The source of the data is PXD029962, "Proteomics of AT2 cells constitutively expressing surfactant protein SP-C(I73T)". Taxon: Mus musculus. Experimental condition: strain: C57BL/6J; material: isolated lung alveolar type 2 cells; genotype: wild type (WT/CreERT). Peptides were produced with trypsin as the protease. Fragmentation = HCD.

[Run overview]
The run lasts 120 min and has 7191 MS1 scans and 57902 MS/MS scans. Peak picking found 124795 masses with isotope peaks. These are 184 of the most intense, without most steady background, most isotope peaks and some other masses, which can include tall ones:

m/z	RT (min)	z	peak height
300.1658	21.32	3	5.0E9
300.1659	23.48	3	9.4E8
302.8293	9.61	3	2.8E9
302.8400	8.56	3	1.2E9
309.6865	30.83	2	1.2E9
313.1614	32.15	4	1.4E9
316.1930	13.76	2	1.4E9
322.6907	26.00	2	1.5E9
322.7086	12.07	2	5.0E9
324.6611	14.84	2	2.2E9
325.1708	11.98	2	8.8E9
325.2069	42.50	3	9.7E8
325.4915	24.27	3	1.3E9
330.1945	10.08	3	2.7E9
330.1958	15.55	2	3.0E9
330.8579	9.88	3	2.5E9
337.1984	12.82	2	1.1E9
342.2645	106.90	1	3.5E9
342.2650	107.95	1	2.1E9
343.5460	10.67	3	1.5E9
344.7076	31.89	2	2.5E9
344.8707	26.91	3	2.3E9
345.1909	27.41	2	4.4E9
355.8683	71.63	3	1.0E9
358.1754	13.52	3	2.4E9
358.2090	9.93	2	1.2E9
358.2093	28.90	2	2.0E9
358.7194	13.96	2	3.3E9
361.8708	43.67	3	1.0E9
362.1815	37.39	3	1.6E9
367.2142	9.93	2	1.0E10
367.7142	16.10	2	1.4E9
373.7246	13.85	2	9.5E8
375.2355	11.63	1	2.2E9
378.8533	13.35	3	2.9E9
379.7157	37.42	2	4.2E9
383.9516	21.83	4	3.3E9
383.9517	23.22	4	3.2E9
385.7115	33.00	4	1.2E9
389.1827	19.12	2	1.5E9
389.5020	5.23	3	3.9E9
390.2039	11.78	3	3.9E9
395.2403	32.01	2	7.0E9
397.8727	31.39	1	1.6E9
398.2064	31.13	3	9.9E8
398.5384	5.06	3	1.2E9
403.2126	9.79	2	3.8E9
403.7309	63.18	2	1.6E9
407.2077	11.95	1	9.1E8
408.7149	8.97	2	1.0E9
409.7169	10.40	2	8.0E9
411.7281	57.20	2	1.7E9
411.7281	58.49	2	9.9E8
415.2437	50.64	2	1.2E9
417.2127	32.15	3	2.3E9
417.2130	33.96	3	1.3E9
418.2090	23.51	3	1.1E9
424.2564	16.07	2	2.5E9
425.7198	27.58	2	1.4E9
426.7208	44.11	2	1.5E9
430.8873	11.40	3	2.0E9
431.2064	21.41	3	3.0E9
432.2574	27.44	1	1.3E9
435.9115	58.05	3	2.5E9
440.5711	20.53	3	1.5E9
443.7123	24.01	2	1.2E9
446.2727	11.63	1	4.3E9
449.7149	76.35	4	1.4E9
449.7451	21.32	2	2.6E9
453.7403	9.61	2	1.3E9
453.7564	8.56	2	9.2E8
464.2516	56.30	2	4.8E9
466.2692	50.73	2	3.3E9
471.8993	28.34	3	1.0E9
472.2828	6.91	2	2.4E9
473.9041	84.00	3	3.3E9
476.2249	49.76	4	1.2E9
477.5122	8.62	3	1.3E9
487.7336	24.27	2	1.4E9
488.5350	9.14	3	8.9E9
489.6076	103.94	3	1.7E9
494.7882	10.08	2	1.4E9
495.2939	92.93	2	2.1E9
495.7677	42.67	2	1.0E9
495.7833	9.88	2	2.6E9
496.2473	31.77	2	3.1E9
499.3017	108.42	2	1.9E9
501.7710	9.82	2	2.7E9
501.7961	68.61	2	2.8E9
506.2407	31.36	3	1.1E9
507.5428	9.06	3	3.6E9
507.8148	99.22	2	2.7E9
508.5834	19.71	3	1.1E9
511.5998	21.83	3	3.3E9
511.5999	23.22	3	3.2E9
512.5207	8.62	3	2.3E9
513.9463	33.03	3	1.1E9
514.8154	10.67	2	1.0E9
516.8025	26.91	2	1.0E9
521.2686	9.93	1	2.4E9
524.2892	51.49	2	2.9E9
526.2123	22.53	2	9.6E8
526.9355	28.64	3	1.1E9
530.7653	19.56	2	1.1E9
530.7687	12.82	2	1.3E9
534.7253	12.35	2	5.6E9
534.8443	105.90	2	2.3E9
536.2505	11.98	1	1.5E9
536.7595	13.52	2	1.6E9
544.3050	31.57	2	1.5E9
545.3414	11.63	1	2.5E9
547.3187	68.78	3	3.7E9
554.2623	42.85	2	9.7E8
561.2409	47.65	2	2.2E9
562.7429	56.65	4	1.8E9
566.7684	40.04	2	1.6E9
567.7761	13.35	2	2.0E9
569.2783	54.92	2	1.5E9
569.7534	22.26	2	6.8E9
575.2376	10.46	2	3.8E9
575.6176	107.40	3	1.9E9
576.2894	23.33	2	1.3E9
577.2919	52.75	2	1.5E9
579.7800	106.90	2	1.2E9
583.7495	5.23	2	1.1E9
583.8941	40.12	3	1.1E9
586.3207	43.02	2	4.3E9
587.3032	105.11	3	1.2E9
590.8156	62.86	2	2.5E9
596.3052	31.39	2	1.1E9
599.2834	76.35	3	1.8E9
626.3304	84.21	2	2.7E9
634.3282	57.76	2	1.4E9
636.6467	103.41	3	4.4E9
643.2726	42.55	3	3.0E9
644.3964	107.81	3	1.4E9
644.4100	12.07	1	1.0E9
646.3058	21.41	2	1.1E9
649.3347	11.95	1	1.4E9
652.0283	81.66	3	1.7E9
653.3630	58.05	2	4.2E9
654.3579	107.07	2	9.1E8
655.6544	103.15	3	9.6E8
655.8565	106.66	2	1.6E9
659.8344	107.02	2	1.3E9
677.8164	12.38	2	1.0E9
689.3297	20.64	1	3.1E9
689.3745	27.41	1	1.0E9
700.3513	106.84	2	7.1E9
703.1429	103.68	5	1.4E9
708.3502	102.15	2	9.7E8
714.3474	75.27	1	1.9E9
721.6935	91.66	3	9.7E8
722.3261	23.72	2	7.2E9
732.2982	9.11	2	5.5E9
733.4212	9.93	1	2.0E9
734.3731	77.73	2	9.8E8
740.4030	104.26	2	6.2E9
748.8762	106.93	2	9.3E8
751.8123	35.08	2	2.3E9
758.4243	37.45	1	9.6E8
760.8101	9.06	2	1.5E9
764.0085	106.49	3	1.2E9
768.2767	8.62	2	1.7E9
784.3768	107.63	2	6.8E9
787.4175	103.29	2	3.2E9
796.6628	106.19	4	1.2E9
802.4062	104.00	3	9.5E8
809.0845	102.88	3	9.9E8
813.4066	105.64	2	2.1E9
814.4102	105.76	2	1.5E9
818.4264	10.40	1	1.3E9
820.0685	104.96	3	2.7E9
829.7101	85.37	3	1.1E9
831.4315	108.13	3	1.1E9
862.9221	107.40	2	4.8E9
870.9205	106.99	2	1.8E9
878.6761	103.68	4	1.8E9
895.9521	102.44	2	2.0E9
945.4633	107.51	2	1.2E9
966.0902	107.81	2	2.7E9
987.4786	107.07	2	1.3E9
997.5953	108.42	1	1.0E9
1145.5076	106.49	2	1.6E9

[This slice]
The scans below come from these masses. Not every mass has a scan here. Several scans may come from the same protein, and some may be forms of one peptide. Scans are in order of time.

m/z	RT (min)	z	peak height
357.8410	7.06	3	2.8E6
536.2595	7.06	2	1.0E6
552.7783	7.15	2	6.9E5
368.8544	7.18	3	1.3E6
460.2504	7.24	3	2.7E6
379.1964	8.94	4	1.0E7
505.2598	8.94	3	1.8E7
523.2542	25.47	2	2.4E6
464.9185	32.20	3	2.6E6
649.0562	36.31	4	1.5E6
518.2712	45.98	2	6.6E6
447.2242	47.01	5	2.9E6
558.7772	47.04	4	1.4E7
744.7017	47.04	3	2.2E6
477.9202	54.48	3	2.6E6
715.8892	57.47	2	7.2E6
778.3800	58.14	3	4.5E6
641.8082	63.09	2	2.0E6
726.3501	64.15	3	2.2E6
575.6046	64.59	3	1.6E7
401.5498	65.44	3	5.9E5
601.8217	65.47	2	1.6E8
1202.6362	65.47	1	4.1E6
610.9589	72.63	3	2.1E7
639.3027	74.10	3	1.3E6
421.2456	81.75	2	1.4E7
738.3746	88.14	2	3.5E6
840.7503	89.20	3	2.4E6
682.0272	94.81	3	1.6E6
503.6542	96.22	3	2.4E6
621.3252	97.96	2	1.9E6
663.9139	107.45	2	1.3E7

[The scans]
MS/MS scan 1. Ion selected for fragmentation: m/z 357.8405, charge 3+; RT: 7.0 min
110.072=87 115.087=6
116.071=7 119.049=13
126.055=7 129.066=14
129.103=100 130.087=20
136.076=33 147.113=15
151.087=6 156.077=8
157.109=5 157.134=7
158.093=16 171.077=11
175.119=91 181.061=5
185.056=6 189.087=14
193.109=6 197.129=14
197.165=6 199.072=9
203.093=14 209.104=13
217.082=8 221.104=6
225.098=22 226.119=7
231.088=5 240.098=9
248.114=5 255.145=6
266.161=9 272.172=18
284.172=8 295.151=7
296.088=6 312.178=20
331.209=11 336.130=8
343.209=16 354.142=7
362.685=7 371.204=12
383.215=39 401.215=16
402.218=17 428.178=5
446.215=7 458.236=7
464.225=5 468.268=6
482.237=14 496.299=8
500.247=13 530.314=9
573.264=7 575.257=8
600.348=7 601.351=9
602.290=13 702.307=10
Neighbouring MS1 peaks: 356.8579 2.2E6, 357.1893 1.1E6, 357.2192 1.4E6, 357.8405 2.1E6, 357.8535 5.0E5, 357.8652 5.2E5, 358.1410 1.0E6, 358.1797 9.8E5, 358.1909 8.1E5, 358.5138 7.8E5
Call: NSEQIESHK
Assignment confidence: 99%
Marked peaks: 110.072: imm(H), 129.103: y1-H2O, 130.087: y1-NH3, 147.113: y1, 185.056: b2-NH3, 266.161: y2-H2O, 284.172: y2, 362.685: y6-NH3²⁺, 371.204: y3, 482.237: y4-H2O, 500.247: y4
Apparently also in the isolation window: KIKEDDAPR, 3+, precursor 357.86. Ions: 175.119: y1, 272.172: y2, 343.209: y3, 458.236: y4, 573.264: y5, 702.307: y6

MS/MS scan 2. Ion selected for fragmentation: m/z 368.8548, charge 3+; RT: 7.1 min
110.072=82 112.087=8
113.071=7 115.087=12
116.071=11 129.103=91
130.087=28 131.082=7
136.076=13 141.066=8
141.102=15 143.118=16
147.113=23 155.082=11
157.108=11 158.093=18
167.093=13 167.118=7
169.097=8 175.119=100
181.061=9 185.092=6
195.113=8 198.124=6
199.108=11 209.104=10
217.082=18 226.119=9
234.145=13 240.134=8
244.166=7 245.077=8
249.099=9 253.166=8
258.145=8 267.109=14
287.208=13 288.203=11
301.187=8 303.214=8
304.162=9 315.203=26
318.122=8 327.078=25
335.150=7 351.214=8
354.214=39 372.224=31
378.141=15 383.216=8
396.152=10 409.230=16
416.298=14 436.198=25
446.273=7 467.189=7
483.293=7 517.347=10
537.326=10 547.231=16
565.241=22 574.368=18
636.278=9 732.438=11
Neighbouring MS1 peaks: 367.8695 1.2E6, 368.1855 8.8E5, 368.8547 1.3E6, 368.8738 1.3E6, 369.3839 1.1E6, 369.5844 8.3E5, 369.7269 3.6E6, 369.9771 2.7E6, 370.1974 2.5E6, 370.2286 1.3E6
Call: KAATPAETC[+57.0215]R
Assignment confidence: 99%
Marked peaks: 112.087: imm(R-NH3), 157.108: y1-H2O, 158.093: y1-NH3, 175.119: y1, 253.166: b3-H2O, 318.122: y2-NH3, 335.150: y2, 354.214: b4-H2O, 372.224: b4, 436.198: y3, 547.231: y4-H2O, 565.241: y4, 636.278: y5
Apparently also in the isolation window: KDEGTGTLRK, 3+, precursor 368.87. Ions: 147.113: y1, 303.214: y2, 416.298: y3, 517.347: y4, 574.368: y5, 732.438: y7

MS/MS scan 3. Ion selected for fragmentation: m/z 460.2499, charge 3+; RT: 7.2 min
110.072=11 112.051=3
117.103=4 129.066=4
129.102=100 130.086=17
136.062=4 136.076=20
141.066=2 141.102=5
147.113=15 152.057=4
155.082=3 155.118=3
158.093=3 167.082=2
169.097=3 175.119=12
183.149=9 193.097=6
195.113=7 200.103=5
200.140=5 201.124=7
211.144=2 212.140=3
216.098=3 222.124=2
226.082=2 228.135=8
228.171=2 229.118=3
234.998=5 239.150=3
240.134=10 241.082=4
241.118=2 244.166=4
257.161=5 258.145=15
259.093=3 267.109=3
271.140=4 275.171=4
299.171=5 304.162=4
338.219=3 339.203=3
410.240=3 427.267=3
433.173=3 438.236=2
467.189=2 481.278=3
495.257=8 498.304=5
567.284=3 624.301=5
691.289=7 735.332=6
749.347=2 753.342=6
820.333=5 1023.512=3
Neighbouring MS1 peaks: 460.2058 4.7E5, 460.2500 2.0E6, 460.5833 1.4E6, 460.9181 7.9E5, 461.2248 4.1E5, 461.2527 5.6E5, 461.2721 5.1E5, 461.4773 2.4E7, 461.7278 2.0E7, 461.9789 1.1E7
Call: KVQAAKEEGYQK
Assignment confidence: 99%
Marked peaks: 129.102: y1-H2O, 130.086: y1-NH3, 136.076: imm(Y), 147.113: y1, 211.144: b2-NH3, 228.171: b2, 257.161: y2-H2O, 258.145: y2-NH3, 271.140: QAA internal, 275.171: y2, 299.171: VQA internal, 338.219: b3-H2O, 339.203: b3-NH3, 410.240: b4-NH3, 427.267: b4, 438.236: y3, 481.278: b5-NH3, 495.257: y4, 498.304: b5, 567.284: y10-H2O²⁺, 624.301: y5, 735.332: y6-H2O, 753.342: y6, 1023.512: y9

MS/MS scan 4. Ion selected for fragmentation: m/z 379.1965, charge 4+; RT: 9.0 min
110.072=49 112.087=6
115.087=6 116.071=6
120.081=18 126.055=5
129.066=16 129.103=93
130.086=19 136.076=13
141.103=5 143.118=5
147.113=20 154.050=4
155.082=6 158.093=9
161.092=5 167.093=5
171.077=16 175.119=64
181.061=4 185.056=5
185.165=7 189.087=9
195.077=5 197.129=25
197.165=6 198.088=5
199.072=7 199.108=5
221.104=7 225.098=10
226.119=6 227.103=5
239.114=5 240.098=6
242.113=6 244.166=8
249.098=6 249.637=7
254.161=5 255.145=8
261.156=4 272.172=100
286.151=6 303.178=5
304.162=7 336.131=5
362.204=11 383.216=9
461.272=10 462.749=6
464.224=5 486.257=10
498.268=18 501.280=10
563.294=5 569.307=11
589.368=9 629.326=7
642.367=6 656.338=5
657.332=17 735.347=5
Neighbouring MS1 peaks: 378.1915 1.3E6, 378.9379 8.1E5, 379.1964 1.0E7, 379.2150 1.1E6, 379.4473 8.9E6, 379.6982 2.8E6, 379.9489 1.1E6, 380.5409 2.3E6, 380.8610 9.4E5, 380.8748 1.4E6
Call: NSEQIESHKVTNK
Assignment confidence: 90%
Marked peaks: 110.072: imm(H), 129.103: y1-H2O, 130.086: y1-NH3, 147.113: y1, 185.056: b2-NH3, 197.129: y5³⁺, 261.156: y2, 362.204: y3, 461.272: y4, 462.749: y8-H2O²⁺, 589.368: y5

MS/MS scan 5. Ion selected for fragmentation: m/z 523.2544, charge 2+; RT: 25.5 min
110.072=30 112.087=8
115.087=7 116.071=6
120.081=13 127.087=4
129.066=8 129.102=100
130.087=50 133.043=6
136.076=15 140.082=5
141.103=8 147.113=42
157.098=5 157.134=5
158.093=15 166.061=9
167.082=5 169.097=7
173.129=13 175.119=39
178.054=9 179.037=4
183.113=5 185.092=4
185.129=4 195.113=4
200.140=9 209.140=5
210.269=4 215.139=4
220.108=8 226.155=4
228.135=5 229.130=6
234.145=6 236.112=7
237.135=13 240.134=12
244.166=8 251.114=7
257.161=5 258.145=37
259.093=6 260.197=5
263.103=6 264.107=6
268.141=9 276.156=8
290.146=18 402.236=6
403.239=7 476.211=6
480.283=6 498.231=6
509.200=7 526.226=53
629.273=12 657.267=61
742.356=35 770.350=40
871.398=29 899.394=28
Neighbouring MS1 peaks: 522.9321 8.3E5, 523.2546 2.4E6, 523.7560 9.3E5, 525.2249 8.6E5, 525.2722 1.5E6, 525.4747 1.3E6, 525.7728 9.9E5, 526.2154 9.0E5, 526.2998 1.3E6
Call: [-17.0265]-QREEMLEK
Assignment confidence: 99%
Marked peaks: 112.087: imm(R-NH3), 129.102: y1-H2O, 130.087: y1-NH3, 147.113: y1, 251.114: b2-NH3, 258.145: y2-H2O, 268.141: b2, 276.156: y2, 498.231: a4, 509.200: b4-NH3, 526.226: b4, 629.273: a5, 657.267: b5, 742.356: a6, 770.350: b6, 871.398: a7, 899.394: b7

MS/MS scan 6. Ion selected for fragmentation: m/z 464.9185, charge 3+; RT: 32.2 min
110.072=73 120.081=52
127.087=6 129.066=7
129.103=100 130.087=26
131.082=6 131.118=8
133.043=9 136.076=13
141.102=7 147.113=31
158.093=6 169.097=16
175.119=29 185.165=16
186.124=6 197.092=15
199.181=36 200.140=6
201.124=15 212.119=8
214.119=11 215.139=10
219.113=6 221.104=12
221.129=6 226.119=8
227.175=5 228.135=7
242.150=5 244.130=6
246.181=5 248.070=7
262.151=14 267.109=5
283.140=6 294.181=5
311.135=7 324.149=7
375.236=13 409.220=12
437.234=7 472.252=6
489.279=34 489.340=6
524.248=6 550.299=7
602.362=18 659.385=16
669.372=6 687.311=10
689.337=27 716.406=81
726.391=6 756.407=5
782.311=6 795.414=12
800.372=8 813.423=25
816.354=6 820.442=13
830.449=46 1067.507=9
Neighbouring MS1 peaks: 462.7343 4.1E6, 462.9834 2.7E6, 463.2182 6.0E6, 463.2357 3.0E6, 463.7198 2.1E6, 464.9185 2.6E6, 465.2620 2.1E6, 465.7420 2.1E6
Call: LIVSC[+57.0215]SEDKTIK
Assignment confidence: 90%
Marked peaks: 129.103: y1-H2O, 130.087: y1-NH3, 133.043: imm(C(cam)), 147.113: y1, 199.181: a2, 227.175: b2, 489.340: y4, 820.442: y7, 1067.507: y9

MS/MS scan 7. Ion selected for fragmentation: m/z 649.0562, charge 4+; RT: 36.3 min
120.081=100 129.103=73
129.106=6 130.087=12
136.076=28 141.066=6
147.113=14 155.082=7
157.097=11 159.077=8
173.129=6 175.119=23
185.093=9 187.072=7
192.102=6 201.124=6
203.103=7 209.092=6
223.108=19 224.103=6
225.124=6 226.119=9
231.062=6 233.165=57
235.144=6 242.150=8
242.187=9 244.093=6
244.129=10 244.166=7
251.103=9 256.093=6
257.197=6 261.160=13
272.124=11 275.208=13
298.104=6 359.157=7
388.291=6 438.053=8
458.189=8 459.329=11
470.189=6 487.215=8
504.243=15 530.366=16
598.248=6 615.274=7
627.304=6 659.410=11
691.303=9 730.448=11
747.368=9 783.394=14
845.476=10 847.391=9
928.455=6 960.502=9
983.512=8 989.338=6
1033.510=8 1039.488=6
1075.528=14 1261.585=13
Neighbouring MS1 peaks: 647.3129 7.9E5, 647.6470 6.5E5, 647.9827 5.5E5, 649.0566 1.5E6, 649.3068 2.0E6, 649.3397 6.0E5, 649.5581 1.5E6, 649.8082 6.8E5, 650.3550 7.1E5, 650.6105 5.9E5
Call: FIDKDQQPSGSEGEDDDAEAALKK
Assignment confidence: 99%
Marked peaks: 120.081: imm(F), 129.103: y1-H2O, 130.087: y1-NH3, 147.113: y1, 157.097: PS-CO internal, 159.077: EG-CO internal, 185.093: PS internal, 187.072: EG internal, 226.119: QP internal, 231.062: DD internal, 233.165: a2, 242.187: LK internal, 244.093: DQ internal, 244.129: b4-NH3²⁺, 257.197: y2-H2O, 261.160: b2, 272.124: AEA internal, 275.208: y2, 359.157: DKD internal, 388.291: y3, 458.189: PSGSE internal, 459.329: y4, 487.215: DKDQ internal, 530.366: y5, 659.410: y6, 730.448: y7, 747.368: b6, 845.476: y8, 960.502: y9, 1075.528: y10, 1261.585: y12

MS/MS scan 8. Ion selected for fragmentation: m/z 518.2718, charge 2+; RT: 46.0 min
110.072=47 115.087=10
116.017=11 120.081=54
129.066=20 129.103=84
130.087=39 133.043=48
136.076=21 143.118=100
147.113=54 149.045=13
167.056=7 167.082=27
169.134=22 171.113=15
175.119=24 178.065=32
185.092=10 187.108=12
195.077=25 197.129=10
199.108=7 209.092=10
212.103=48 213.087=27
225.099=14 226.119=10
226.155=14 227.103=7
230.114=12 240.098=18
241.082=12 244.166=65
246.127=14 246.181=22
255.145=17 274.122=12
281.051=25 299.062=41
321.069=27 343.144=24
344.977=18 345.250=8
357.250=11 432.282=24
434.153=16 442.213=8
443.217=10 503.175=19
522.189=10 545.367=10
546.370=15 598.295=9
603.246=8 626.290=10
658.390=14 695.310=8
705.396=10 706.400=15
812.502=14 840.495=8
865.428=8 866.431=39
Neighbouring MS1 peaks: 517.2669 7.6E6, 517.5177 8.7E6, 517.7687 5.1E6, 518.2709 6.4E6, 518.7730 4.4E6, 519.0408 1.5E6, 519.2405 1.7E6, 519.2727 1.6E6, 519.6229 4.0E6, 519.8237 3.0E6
Call: AVC[+57.0215]C[+57.0215]LSVVK
Assignment confidence: 99%
Marked peaks: 129.103: y1-H2O, 130.087: y1-NH3, 133.043: imm(C(cam)), 143.118: a2, 147.113: y1, 171.113: b2, 246.181: y2, 345.250: y3, 432.282: y4, 434.153: C[+57.0215]C[+57.0215]L internal, 545.367: y5, 705.396: y6, 865.428: y7

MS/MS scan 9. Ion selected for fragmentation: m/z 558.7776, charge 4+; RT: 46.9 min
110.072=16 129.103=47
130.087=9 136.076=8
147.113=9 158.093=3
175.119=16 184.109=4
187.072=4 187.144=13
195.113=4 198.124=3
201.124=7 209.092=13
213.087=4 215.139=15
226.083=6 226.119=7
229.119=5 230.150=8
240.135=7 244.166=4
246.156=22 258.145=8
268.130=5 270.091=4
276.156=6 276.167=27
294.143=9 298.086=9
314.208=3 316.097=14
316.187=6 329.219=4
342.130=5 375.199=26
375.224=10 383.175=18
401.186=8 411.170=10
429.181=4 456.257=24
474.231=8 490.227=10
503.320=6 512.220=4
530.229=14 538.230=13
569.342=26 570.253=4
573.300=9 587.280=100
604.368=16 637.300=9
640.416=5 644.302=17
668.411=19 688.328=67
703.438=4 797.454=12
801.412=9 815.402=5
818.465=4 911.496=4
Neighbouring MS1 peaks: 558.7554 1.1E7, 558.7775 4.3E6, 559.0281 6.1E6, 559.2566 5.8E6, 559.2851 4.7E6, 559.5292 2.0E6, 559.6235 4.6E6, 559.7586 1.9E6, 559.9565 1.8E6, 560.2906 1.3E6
Call: NKEDQYEHLDAADVTKVEK
Assignment confidence: 90%
Marked peaks: 110.072: imm(H), 129.103: y1-H2O, 130.087: y1-NH3, 136.076: imm(Y), 147.113: y1, 226.119: b2-NH3, 258.145: y2-H2O, 276.156: y2, 375.224: y3, 503.320: y4, 604.368: y5, 703.438: y6, 818.465: y7
Apparently also in the isolation window: IRADIVENQVM[+15.9949]DTR, 3+, precursor 559.29. Ions: 175.119: y1, 276.167: y2, 456.257: b4, 538.230: y4, 569.342: b5, 637.300: y5, 668.411: b6, 797.454: b7, 911.496: b8

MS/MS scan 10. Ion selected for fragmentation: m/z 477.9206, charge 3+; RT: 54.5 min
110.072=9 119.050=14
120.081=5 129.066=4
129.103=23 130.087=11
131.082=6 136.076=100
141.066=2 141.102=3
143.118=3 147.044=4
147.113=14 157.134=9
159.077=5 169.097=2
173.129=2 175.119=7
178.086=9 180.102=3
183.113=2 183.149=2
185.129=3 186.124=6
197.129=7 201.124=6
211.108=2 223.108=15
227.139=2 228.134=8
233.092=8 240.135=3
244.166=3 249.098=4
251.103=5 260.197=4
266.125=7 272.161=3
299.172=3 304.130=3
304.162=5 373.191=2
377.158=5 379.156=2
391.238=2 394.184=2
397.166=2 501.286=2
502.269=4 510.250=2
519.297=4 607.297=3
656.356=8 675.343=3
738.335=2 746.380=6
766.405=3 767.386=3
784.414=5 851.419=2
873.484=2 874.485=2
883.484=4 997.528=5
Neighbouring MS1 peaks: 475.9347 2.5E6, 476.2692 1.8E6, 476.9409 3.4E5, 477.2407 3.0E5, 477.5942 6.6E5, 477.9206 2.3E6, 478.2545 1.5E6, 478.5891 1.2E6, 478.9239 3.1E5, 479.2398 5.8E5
Call: YSALNVQHQMLK
Assignment confidence: 99%
Marked peaks: 110.072: imm(H), 129.103: y1-H2O, 130.087: y1-NH3, 131.082: SA-CO internal, 136.076: imm(Y), 141.066: SA-H2O internal, 147.113: y1, 157.134: AL-CO internal, 159.077: SA internal, 185.129: AL internal, 223.108: a2, 228.134: LN internal, 233.092: b2-H2O, 251.103: b2, 260.197: y2, 266.125: QH internal, 272.161: SAL internal, 299.172: ALN internal, 304.130: b3-H2O, 373.191: QML internal, 391.238: y3, 394.184: QHQ internal, 397.166: HQM internal, 501.286: y4-H2O, 502.269: y4-NH3, 510.250: HQML internal, 519.297: y4, 656.356: y5, 767.386: y6-NH3, 784.414: y6, 883.484: y7, 997.528: y8

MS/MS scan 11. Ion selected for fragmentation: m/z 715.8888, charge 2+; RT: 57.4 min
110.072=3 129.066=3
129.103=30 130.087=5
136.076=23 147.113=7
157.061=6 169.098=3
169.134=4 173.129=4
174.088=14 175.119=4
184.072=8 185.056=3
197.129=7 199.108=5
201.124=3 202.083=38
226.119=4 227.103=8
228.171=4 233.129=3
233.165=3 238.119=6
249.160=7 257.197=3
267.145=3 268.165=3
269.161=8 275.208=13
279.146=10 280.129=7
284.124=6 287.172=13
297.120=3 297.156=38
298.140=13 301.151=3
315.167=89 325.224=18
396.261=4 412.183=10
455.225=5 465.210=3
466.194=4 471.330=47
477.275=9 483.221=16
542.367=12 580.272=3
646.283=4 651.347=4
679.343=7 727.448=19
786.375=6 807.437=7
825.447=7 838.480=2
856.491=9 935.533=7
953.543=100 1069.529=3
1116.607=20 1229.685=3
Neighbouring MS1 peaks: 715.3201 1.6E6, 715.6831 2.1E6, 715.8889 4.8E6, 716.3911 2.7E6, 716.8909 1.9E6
Call: NSLYPEGQAPVKK
Assignment confidence: 99%
Marked peaks: 129.103: y1-H2O, 130.087: y1-NH3, 136.076: imm(Y), 147.113: y1, 169.098: AP internal, 169.134: PV-CO internal, 173.129: SL-CO internal, 174.088: a2, 184.072: b2-H2O, 185.056: b2-NH3, 197.129: PV internal, 199.108: PE-CO internal, 201.124: SL internal, 202.083: b2, 227.103: PE internal, 228.171: VK internal, 257.197: y2-H2O, 268.165: APV internal, 275.208: y2, 284.124: PEG internal, 287.172: a3, 297.156: b3-H2O, 298.140: b3-NH3, 315.167: b3, 325.224: PVK internal, 396.261: APVK internal, 412.183: PEGQ internal, 471.330: y4, 477.275: y9²⁺, 483.221: PEGQA internal, 542.367: y5, 580.272: PEGQAP internal, 727.448: y7, 838.480: y8-H2O, 856.491: y8, 935.533: y9-H2O, 953.543: y9, 1116.607: y10, 1229.685: y11

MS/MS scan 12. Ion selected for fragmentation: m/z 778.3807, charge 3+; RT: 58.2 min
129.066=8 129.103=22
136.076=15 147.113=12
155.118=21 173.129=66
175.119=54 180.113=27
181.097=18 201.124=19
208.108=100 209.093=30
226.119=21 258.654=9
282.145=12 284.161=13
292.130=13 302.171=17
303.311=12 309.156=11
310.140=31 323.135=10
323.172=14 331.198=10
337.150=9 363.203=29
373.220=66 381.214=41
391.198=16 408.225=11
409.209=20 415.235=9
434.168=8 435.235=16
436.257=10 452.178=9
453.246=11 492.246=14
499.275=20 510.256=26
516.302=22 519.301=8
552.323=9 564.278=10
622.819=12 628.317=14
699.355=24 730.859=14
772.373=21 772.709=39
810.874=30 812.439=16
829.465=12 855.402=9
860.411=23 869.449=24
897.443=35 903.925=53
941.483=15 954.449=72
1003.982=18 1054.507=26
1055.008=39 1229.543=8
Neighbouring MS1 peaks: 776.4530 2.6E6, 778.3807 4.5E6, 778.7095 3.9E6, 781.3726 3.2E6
Call: QPTVTSVC[+57.0215]SESAQELAEGQRR
Assignment confidence: 99%
Marked peaks: 173.129: TV-CO internal, 175.119: y1, 201.124: TV internal, 208.108: b2-H2O, 209.093: b2-NH3, 226.119: b2, 258.654: y4²⁺, 284.161: TVT-H2O internal, 302.171: TVT internal, 309.156: b3-H2O, 310.140: b3-NH3, 323.172: y5²⁺, 408.225: b4-H2O, 409.209: b4-NH3, 415.235: y7²⁺, 434.168: SVC[+57.0215]S internal, 499.275: y4-NH3, 510.256: b5-NH3, 516.302: y4, 622.819: y11²⁺, 628.317: y5-NH3, 699.355: y6-NH3, 730.859: y13²⁺, 772.373: precursor-H2O³⁺, 772.709: precursor-NH3³⁺, 810.874: y14²⁺, 812.439: y7-NH3, 829.465: y7, 855.402: b8-H2O, 860.411: y15²⁺, 903.925: y16²⁺, 941.483: y8-NH3, 954.449: y17²⁺, 1003.982: y18²⁺, 1054.507: y19²⁺, 1055.008: y19²⁺ isotope, 1229.543: b12-H2O

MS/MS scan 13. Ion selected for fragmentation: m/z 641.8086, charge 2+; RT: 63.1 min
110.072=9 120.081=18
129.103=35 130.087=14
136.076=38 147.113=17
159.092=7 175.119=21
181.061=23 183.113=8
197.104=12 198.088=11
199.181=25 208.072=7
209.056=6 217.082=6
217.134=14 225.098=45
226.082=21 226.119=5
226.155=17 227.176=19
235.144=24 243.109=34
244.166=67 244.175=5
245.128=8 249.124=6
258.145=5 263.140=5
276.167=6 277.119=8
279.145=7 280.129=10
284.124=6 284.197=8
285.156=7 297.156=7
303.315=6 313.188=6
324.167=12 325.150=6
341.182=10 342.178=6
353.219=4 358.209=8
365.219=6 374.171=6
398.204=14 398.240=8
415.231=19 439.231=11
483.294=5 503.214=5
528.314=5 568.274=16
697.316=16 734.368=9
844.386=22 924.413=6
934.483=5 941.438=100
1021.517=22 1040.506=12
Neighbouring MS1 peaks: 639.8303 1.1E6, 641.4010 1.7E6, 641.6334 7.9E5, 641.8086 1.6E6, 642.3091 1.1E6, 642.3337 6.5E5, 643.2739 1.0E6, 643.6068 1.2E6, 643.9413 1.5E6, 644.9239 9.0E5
Call: QNVPFEEYTR
Assignment confidence: 99%
Marked peaks: 120.081: imm(F), 136.076: imm(Y), 175.119: y1, 217.134: PF-CO internal, 225.098: b2-H2O, 226.082: b2-NH3, 243.109: b2, 245.128: PF internal, 249.124: FE-CO internal, 276.167: y2, 277.119: FE internal, 324.167: b3-H2O, 325.150: b3-NH3, 342.178: b3, 374.171: PFE internal, 439.231: b4, 503.214: PFEE internal, 568.274: y4, 697.316: y5, 844.386: b7, 924.413: y7-NH3, 941.438: y7, 1040.506: y8

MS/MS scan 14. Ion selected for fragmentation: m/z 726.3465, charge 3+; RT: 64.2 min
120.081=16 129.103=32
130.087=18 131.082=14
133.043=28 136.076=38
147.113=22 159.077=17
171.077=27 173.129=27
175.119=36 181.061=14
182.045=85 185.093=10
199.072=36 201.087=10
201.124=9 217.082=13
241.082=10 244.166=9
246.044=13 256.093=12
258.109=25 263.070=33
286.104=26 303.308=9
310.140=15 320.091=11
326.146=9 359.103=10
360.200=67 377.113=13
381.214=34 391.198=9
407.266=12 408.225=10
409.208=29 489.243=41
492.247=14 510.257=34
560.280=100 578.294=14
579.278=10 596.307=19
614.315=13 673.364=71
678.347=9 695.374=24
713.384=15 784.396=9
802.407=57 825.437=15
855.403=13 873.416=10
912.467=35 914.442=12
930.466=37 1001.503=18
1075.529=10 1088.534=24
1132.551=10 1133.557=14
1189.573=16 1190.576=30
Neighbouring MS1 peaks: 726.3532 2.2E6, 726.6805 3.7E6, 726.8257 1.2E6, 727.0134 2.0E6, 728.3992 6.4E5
Relative to scan 12, the neutral mass is about 156.10 Da lighter. The peaks in common include that scan's y1. Moved by the same mass: that scan's y4 to 360.200 (y3 here), y7 to 673.364 (y6 here).
Call: QPTVTSVC[+57.0215]SESAQELAEGQR
Assignment confidence: 99%
Marked peaks: 131.082: SA-CO internal, 133.043: imm(C(cam)), 159.077: SA internal, 173.129: TV-CO internal, 175.119: y1, 199.072: SE-H2O internal, 201.087: AE internal, 201.124: TV internal, 217.082: SE internal, 258.109: QE internal, 310.140: b3-NH3, 359.103: C[+57.0215]SE-H2O internal, 360.200: y3, 377.113: C[+57.0215]SE internal, 408.225: b4-H2O, 409.208: b4-NH3, 489.243: y4, 492.247: y9-H2O²⁺, 510.257: b5-NH3, 560.280: y5, 596.307: b6-H2O, 614.315: b6, 673.364: y6, 695.374: b7-H2O, 713.384: b7, 784.396: y7-H2O, 802.407: y7, 855.403: b8-H2O, 873.416: b8, 930.466: y8, 1001.503: y9, 1088.534: y10

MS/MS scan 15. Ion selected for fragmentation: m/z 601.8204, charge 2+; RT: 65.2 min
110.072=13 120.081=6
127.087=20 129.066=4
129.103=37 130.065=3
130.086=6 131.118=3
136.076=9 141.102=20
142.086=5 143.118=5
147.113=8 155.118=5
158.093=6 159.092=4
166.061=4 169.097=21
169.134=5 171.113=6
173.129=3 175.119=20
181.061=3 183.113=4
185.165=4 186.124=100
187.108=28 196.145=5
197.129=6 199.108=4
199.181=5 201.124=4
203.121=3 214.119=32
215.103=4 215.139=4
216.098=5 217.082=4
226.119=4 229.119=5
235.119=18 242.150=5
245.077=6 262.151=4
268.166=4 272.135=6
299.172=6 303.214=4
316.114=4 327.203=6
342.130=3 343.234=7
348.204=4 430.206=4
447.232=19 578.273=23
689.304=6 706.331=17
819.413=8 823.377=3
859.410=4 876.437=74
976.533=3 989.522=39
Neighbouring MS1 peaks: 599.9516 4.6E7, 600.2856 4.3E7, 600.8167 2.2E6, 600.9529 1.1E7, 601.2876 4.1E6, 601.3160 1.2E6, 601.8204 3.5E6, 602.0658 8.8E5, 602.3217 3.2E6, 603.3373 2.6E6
Call: NVIGLQMGTNR
Assignment confidence: 99%
Marked peaks: 143.118: IG-CO internal, 158.093: y1-NH3, 171.113: IG internal, 175.119: y1, 186.124: a2, 214.119: b2, 216.098: TN internal, 242.150: LQ internal, 272.135: y2-NH3, 299.172: GLQ internal, 327.203: b3, 430.206: y4-NH3, 447.232: y4, 578.273: y5, 689.304: y6-NH3, 706.331: y6, 819.413: y7, 859.410: y8-NH3, 876.437: y8, 989.522: y9

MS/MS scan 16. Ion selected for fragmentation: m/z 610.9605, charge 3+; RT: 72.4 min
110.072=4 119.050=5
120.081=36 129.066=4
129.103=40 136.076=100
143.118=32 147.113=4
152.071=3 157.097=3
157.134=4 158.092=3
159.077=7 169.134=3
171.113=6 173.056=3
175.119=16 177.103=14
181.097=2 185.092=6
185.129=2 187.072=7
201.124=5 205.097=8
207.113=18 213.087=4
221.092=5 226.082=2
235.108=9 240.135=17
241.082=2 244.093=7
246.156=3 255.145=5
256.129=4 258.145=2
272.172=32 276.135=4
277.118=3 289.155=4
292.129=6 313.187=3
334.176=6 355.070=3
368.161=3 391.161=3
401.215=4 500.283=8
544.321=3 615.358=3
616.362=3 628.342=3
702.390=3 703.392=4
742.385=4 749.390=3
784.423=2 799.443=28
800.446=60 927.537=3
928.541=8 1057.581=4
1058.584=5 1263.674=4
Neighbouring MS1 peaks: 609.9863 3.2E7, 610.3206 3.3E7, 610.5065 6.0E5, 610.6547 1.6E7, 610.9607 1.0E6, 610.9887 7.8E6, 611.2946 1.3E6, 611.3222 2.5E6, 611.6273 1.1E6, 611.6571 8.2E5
Call: DAGFQALEEQNQVEPR
Assignment confidence: 99%
Marked peaks: 120.081: imm(F), 158.092: y1-NH3, 159.077: a2, 175.119: y1, 187.072: b2, 226.082: b3-H2O, 244.093: b3, 255.145: y2-NH3, 272.172: y2, 276.135: AGF internal, 313.187: QAL internal, 391.161: b4, 401.215: y3, 500.283: y4, 628.342: y5, 742.385: y6
Apparently also in the isolation window: GIYAYGFEKPSAIQQR, 3+, precursor 609.99. Ions: 171.113: b2, 334.176: b3, 544.321: y4, 615.358: y5, 702.390: y6, 799.443: y7, 927.537: y8

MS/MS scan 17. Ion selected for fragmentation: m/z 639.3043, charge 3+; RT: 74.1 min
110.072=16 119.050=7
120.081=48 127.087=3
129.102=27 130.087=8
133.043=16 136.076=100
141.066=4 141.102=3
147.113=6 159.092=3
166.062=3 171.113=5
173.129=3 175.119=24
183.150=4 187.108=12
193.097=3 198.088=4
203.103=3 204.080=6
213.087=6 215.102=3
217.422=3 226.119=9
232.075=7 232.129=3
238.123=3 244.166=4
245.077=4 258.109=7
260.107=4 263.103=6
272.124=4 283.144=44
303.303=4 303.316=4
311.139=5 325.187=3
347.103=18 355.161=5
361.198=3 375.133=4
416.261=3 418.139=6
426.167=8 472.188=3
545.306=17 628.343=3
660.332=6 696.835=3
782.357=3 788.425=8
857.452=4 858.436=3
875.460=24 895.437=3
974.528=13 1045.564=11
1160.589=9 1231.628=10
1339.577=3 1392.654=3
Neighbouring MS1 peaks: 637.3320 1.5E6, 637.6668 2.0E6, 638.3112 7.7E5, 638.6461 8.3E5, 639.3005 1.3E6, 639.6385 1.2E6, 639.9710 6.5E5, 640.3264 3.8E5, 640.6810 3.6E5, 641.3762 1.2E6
Call: YFDVC[+57.0215]ADAVSKDELQR
Assignment confidence: 99%
Marked peaks: 120.081: imm(F), 133.043: imm(C(cam)), 136.076: imm(Y), 171.113: AV internal, 175.119: y1, 187.108: VS internal, 204.080: C[+57.0215]A-CO internal, 215.102: DV internal, 232.075: C[+57.0215]A internal, 245.077: DE internal, 258.109: ADA internal, 260.107: VC[+57.0215] internal, 263.103: FD internal, 283.144: a2, 311.139: b2, 347.103: C[+57.0215]AD internal, 375.133: DVC[+57.0215] internal, 416.261: y3, 418.139: C[+57.0215]ADA internal, 426.167: b3, 545.306: y4, 660.332: y5, 788.425: y6, 857.452: y7-H2O, 858.436: y7-NH3, 875.460: y7, 974.528: y8, 1045.564: y9, 1160.589: y10, 1231.628: y11

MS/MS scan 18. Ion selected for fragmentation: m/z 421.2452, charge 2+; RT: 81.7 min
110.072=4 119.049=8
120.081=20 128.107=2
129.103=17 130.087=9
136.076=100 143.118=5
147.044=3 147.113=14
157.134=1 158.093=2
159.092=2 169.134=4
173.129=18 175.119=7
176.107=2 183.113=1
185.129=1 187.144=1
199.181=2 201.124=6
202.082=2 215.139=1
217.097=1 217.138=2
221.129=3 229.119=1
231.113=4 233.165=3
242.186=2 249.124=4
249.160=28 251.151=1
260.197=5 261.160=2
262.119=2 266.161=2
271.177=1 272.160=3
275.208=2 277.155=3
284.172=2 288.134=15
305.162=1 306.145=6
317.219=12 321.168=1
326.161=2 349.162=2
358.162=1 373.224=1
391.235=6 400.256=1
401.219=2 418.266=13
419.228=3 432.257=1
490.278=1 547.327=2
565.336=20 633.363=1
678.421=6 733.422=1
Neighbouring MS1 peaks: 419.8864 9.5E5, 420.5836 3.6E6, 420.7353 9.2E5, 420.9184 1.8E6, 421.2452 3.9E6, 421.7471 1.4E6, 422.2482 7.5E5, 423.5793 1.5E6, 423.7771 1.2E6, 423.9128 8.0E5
Call: YLFTGLK
Assignment confidence: 99%
Marked peaks: 120.081: imm(F), 129.103: y1-H2O, 130.087: y1-NH3, 136.076: imm(Y), 147.113: y1, 201.124: y4-NH3²⁺, 221.129: FT-CO internal, 231.113: FT-H2O internal, 233.165: LF-CO internal, 242.186: y2-H2O, 249.124: FT internal, 249.160: a2, 260.197: y2, 261.160: LF internal, 272.160: TGL internal, 277.155: b2, 288.134: FTG-H2O internal, 306.145: FTG internal, 317.219: y3, 400.256: y4-H2O, 418.266: y4, 419.228: LFTG internal, 547.327: y5-H2O, 565.336: y5, 678.421: y6

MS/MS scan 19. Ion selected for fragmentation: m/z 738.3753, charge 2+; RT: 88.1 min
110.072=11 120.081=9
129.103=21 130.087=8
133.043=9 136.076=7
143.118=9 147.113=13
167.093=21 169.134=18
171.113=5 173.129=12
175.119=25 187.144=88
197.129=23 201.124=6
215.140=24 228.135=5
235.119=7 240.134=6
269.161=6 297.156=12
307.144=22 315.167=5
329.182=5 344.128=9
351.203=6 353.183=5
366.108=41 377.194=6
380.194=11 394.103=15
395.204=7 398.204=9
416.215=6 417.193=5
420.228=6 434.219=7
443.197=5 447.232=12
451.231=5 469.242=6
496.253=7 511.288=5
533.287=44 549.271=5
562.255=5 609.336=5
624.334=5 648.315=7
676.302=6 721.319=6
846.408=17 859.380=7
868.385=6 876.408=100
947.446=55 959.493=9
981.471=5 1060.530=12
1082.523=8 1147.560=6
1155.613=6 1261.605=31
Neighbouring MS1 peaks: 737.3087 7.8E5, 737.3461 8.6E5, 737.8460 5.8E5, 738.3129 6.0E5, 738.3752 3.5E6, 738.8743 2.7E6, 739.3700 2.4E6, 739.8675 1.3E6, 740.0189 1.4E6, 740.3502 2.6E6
Call: TLGGSIAPMDVC[+57.0215]VR
Assignment confidence: 99%
Marked peaks: 133.043: imm(C(cam)), 143.118: LG-CO internal, 171.113: LG internal, 173.129: SI-CO internal, 175.119: y1, 187.144: a2, 197.129: b2-H2O, 201.124: SI internal, 215.140: b2, 228.135: LGG internal, 315.167: LGGS internal, 329.182: b4, 344.128: PMD internal, 398.204: b5-H2O, 416.215: b5, 417.193: y3-NH3, 434.219: y3, 443.197: PMDV internal, 511.288: b6-H2O, 533.287: y4, 648.315: y5, 859.380: y7-NH3, 876.408: y7, 947.446: y8, 1060.530: y9, 1147.560: y10, 1261.605: y12

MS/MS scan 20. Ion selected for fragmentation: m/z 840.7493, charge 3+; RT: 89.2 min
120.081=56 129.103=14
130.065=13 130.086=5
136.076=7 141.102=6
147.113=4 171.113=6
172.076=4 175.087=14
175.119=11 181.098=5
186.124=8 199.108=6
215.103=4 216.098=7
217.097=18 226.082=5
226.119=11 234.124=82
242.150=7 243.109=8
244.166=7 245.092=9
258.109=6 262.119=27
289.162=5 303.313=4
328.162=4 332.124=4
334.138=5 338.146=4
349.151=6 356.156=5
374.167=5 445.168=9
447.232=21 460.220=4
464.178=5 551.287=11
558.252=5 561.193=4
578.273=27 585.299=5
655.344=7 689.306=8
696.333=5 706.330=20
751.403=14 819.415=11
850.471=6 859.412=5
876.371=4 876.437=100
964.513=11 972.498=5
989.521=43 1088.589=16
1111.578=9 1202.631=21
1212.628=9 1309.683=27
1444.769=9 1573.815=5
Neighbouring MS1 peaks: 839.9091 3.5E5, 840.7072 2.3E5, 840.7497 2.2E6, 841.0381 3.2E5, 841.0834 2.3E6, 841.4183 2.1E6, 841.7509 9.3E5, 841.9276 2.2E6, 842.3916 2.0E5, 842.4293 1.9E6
Relative to scan 15, this peptide measures about 1317.60 Da heavier. Recurring here: scan 15's y1, y4, y5, y6, y7, y8 and y9.
Call: NFSDNQLQEGK[+57.0215]NVIGLQMGTNR
Assignment confidence: 70%
Marked peaks: 120.081: imm(F), 171.113: IG internal, 175.119: y1, 216.098: TN internal, 234.124: a2, 242.150: QL internal, 243.109: NQ internal, 245.092: b2-NH3, 258.109: QE internal, 262.119: b2, 289.162: y2, 332.124: b3-NH3, 349.151: b3, 445.168: SDNQ internal, 447.232: y4, 464.178: b4, 561.193: b5-NH3, 578.273: y5, 689.306: y6-NH3, 706.330: y6, 819.415: y7, 859.412: y8-NH3, 876.437: y8, 972.498: y9-NH3, 989.521: y9, 1088.589: y10, 1202.631: y11, 1444.769: y13, 1573.815: y14

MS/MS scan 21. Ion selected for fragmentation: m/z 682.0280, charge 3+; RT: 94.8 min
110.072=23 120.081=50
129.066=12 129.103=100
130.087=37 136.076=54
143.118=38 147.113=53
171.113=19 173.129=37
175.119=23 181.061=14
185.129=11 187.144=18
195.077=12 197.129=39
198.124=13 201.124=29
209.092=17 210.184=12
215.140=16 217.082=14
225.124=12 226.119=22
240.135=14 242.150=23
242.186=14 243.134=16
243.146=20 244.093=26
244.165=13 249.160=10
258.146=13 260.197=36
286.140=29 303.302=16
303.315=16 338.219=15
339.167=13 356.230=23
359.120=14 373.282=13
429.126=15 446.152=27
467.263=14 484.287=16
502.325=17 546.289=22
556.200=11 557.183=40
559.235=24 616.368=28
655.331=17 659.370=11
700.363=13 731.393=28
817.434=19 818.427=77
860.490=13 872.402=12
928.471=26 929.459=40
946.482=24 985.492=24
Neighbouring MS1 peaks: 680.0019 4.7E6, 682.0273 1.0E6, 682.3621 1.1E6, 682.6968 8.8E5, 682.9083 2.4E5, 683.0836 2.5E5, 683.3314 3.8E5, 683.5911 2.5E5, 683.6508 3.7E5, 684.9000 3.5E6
Call: NKIQSELDGLQSDNEILK
Assignment confidence: 99%
Marked peaks: 129.103: y1-H2O, 130.087: y1-NH3, 147.113: y1, 187.144: y3²⁺, 226.119: b2-NH3, 242.186: y2-H2O, 243.146: b2, 260.197: y2, 286.140: LDG internal, 338.219: b3-H2O, 356.230: b3, 359.120: DNE internal, 373.282: y3, 446.152: SDNE internal, 467.263: b4-NH3, 484.287: b4, 502.325: y4, 616.368: y5, 700.363: b6, 731.393: y6, 818.427: y7, 928.471: b8, 929.459: y8-NH3, 946.482: y8, 985.492: b9

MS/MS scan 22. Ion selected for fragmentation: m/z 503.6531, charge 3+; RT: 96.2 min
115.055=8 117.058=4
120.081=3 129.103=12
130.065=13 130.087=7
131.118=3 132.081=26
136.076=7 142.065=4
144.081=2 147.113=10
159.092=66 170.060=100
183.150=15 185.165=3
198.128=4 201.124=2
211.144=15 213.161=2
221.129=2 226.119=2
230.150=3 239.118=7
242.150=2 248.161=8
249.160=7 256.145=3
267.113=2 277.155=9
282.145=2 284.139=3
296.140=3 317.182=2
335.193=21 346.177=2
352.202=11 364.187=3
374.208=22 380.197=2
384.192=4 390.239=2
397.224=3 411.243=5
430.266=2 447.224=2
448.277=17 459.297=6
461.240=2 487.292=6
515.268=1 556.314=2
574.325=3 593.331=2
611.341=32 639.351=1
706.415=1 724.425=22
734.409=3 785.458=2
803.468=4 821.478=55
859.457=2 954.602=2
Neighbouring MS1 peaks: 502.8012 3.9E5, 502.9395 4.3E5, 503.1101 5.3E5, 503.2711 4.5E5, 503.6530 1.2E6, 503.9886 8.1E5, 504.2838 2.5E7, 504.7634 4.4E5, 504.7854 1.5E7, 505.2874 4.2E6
Call: LQVLTPQKLELVK
Assignment confidence: 90%
Marked peaks: 129.103: y1-H2O, 130.087: y1-NH3, 147.113: y1, 242.150: b2, 954.602: y8
Apparently also in the isolation window: WPLYLSTK, 2+, precursor 504.28. Ions: 248.161: y2, 284.139: b2, 335.193: y3, 397.224: b3, 448.277: y4, 611.341: y5, 724.425: y6, 821.478: y7

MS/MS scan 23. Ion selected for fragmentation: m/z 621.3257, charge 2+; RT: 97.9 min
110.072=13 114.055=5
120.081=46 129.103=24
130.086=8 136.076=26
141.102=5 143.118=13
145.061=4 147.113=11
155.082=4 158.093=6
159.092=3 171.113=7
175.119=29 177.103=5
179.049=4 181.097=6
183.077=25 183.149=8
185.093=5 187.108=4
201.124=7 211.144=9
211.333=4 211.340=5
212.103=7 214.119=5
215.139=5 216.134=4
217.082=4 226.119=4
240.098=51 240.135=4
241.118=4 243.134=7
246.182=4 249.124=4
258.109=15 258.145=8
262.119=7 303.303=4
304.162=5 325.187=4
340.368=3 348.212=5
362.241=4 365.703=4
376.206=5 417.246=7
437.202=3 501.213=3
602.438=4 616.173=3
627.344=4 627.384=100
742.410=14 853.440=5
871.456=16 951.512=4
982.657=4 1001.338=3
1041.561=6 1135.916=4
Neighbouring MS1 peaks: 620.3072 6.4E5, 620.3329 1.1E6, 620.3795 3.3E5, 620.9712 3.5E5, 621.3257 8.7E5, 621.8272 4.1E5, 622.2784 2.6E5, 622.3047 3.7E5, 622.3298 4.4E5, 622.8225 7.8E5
Call: [+42.0106]-ASGLEDPILER
Assignment confidence: 99%
Marked peaks: 114.055: b1, 143.118: GL-CO internal, 145.061: SG internal, 158.093: y1-NH3, 171.113: GL internal, 175.119: y1, 183.077: b2-H2O, 183.149: PI-CO internal, 211.144: PI internal, 215.139: LE-CO internal, 240.098: b3-H2O, 240.135: SGL-H2O internal, 243.134: LE internal, 258.109: b3, 258.145: SGL internal, 304.162: y2, 417.246: y3, 627.384: y5, 742.410: y6, 853.440: y7-H2O, 871.456: y7, 1041.561: y9

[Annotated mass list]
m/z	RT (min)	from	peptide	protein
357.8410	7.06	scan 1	NSEQIESHK	Lrrfip1
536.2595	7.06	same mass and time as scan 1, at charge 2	NSEQIESHK	Lrrfip1
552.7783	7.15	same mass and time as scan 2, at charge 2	KAATPAETC[+57.0215]R	Lrrfip1
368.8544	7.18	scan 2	KAATPAETC[+57.0215]R	Lrrfip1
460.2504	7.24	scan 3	KVQAAKEEGYQK	Cep83
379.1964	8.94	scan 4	NSEQIESHKVTNK	Lrrfip1
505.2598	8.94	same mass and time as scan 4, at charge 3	NSEQIESHKVTNK	Lrrfip1
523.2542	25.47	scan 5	[-17.0265]-QREEMLEK	Lrrfip1
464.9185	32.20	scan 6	LIVSC[+57.0215]SEDKTIK	Poc1b
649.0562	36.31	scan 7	FIDKDQQPSGSEGEDDDAEAALKK	Thumpd1
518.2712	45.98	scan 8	AVC[+57.0215]C[+57.0215]LSVVK	Thumpd1
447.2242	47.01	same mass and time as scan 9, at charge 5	NKEDQYEHLDAADVTKVEK	Hspa4
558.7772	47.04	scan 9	NKEDQYEHLDAADVTKVEK	Hspa4
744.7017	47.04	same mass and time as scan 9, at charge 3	NKEDQYEHLDAADVTKVEK	Hspa4
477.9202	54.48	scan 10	YSALNVQHQMLK	Golim4
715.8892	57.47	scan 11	NSLYPEGQAPVKK	Tagln2
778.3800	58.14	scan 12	QPTVTSVC[+57.0215]SESAQELAEGQRR	Pdlim5
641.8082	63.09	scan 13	QNVPFEEYTR	Cep83
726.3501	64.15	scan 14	QPTVTSVC[+57.0215]SESAQELAEGQR	Pdlim5
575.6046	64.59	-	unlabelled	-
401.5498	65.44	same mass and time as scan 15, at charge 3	NVIGLQMGTNR	Tagln2
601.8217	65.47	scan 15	NVIGLQMGTNR	Tagln2
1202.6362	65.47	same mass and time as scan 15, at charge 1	NVIGLQMGTNR	Tagln2
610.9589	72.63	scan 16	DAGFQALEEQNQVEPR	Golim4
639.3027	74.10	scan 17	YFDVC[+57.0215]ADAVSKDELQR	Cert1
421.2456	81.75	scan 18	YLFTGLK	Usp14
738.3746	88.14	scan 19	TLGGSIAPMDVC[+57.0215]VR	Amdhd2
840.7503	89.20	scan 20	NFSDNQLQEGK[+57.0215]NVIGLQMGTNR (uncertain)	Tagln2, if the peptide is right
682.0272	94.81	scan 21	NKIQSELDGLQSDNEILK	Cep83
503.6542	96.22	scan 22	LQVLTPQKLELVK	Cep83
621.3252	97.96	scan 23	[+42.0106]-ASGLEDPILER	Poc1b
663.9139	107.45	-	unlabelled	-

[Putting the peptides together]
- Scans 1, 2, 4 and 5: 4 peptides of Leucine-rich repeat flightless-interacting protein 1 (Lrrfip1, Q3UZ39). These scans cover residues 187-194, 328-340 and 563-572 of its 729 residues.
- Scans 3, 13, 21 and 22: 4 peptides of Centrosomal protein of 83 kDa (Cep83, Q9D5R3). These scans cover residues 98-110, 333-350, 370-381 and 596-605 of its 692 residues.
- Scans 6 and 23: 2 peptides of POC1 centriolar protein homolog B (Poc1b, Q8BHD1). These scans cover residues 2-12 and 158-169 of its 476 residues.
- Scans 7 and 8: 2 peptides of THUMP domain-containing protein 1 (Thumpd1, Q99J36). These scans cover residues 78-101 and 246-254 of its 350 residues.
- Scans 10 and 16: 2 peptides of Golgi integral membrane protein 4 (Golim4, Q8BXA1). These scans cover residues 111-122 and 277-292 of its 655 residues.
- Scans 11 and 15: 2 peptides of Transgelin-2 (Tagln2, Q9WVA4). These scans cover residues 67-79 and 172-182 of its 199 residues. Scan 20 may belong here too.
- Scans 12 and 14: 2 peptides of PDZ and LIM domain protein 5 (Pdlim5, Q8CI51). These scans cover residues 206-226 of its 591 residues.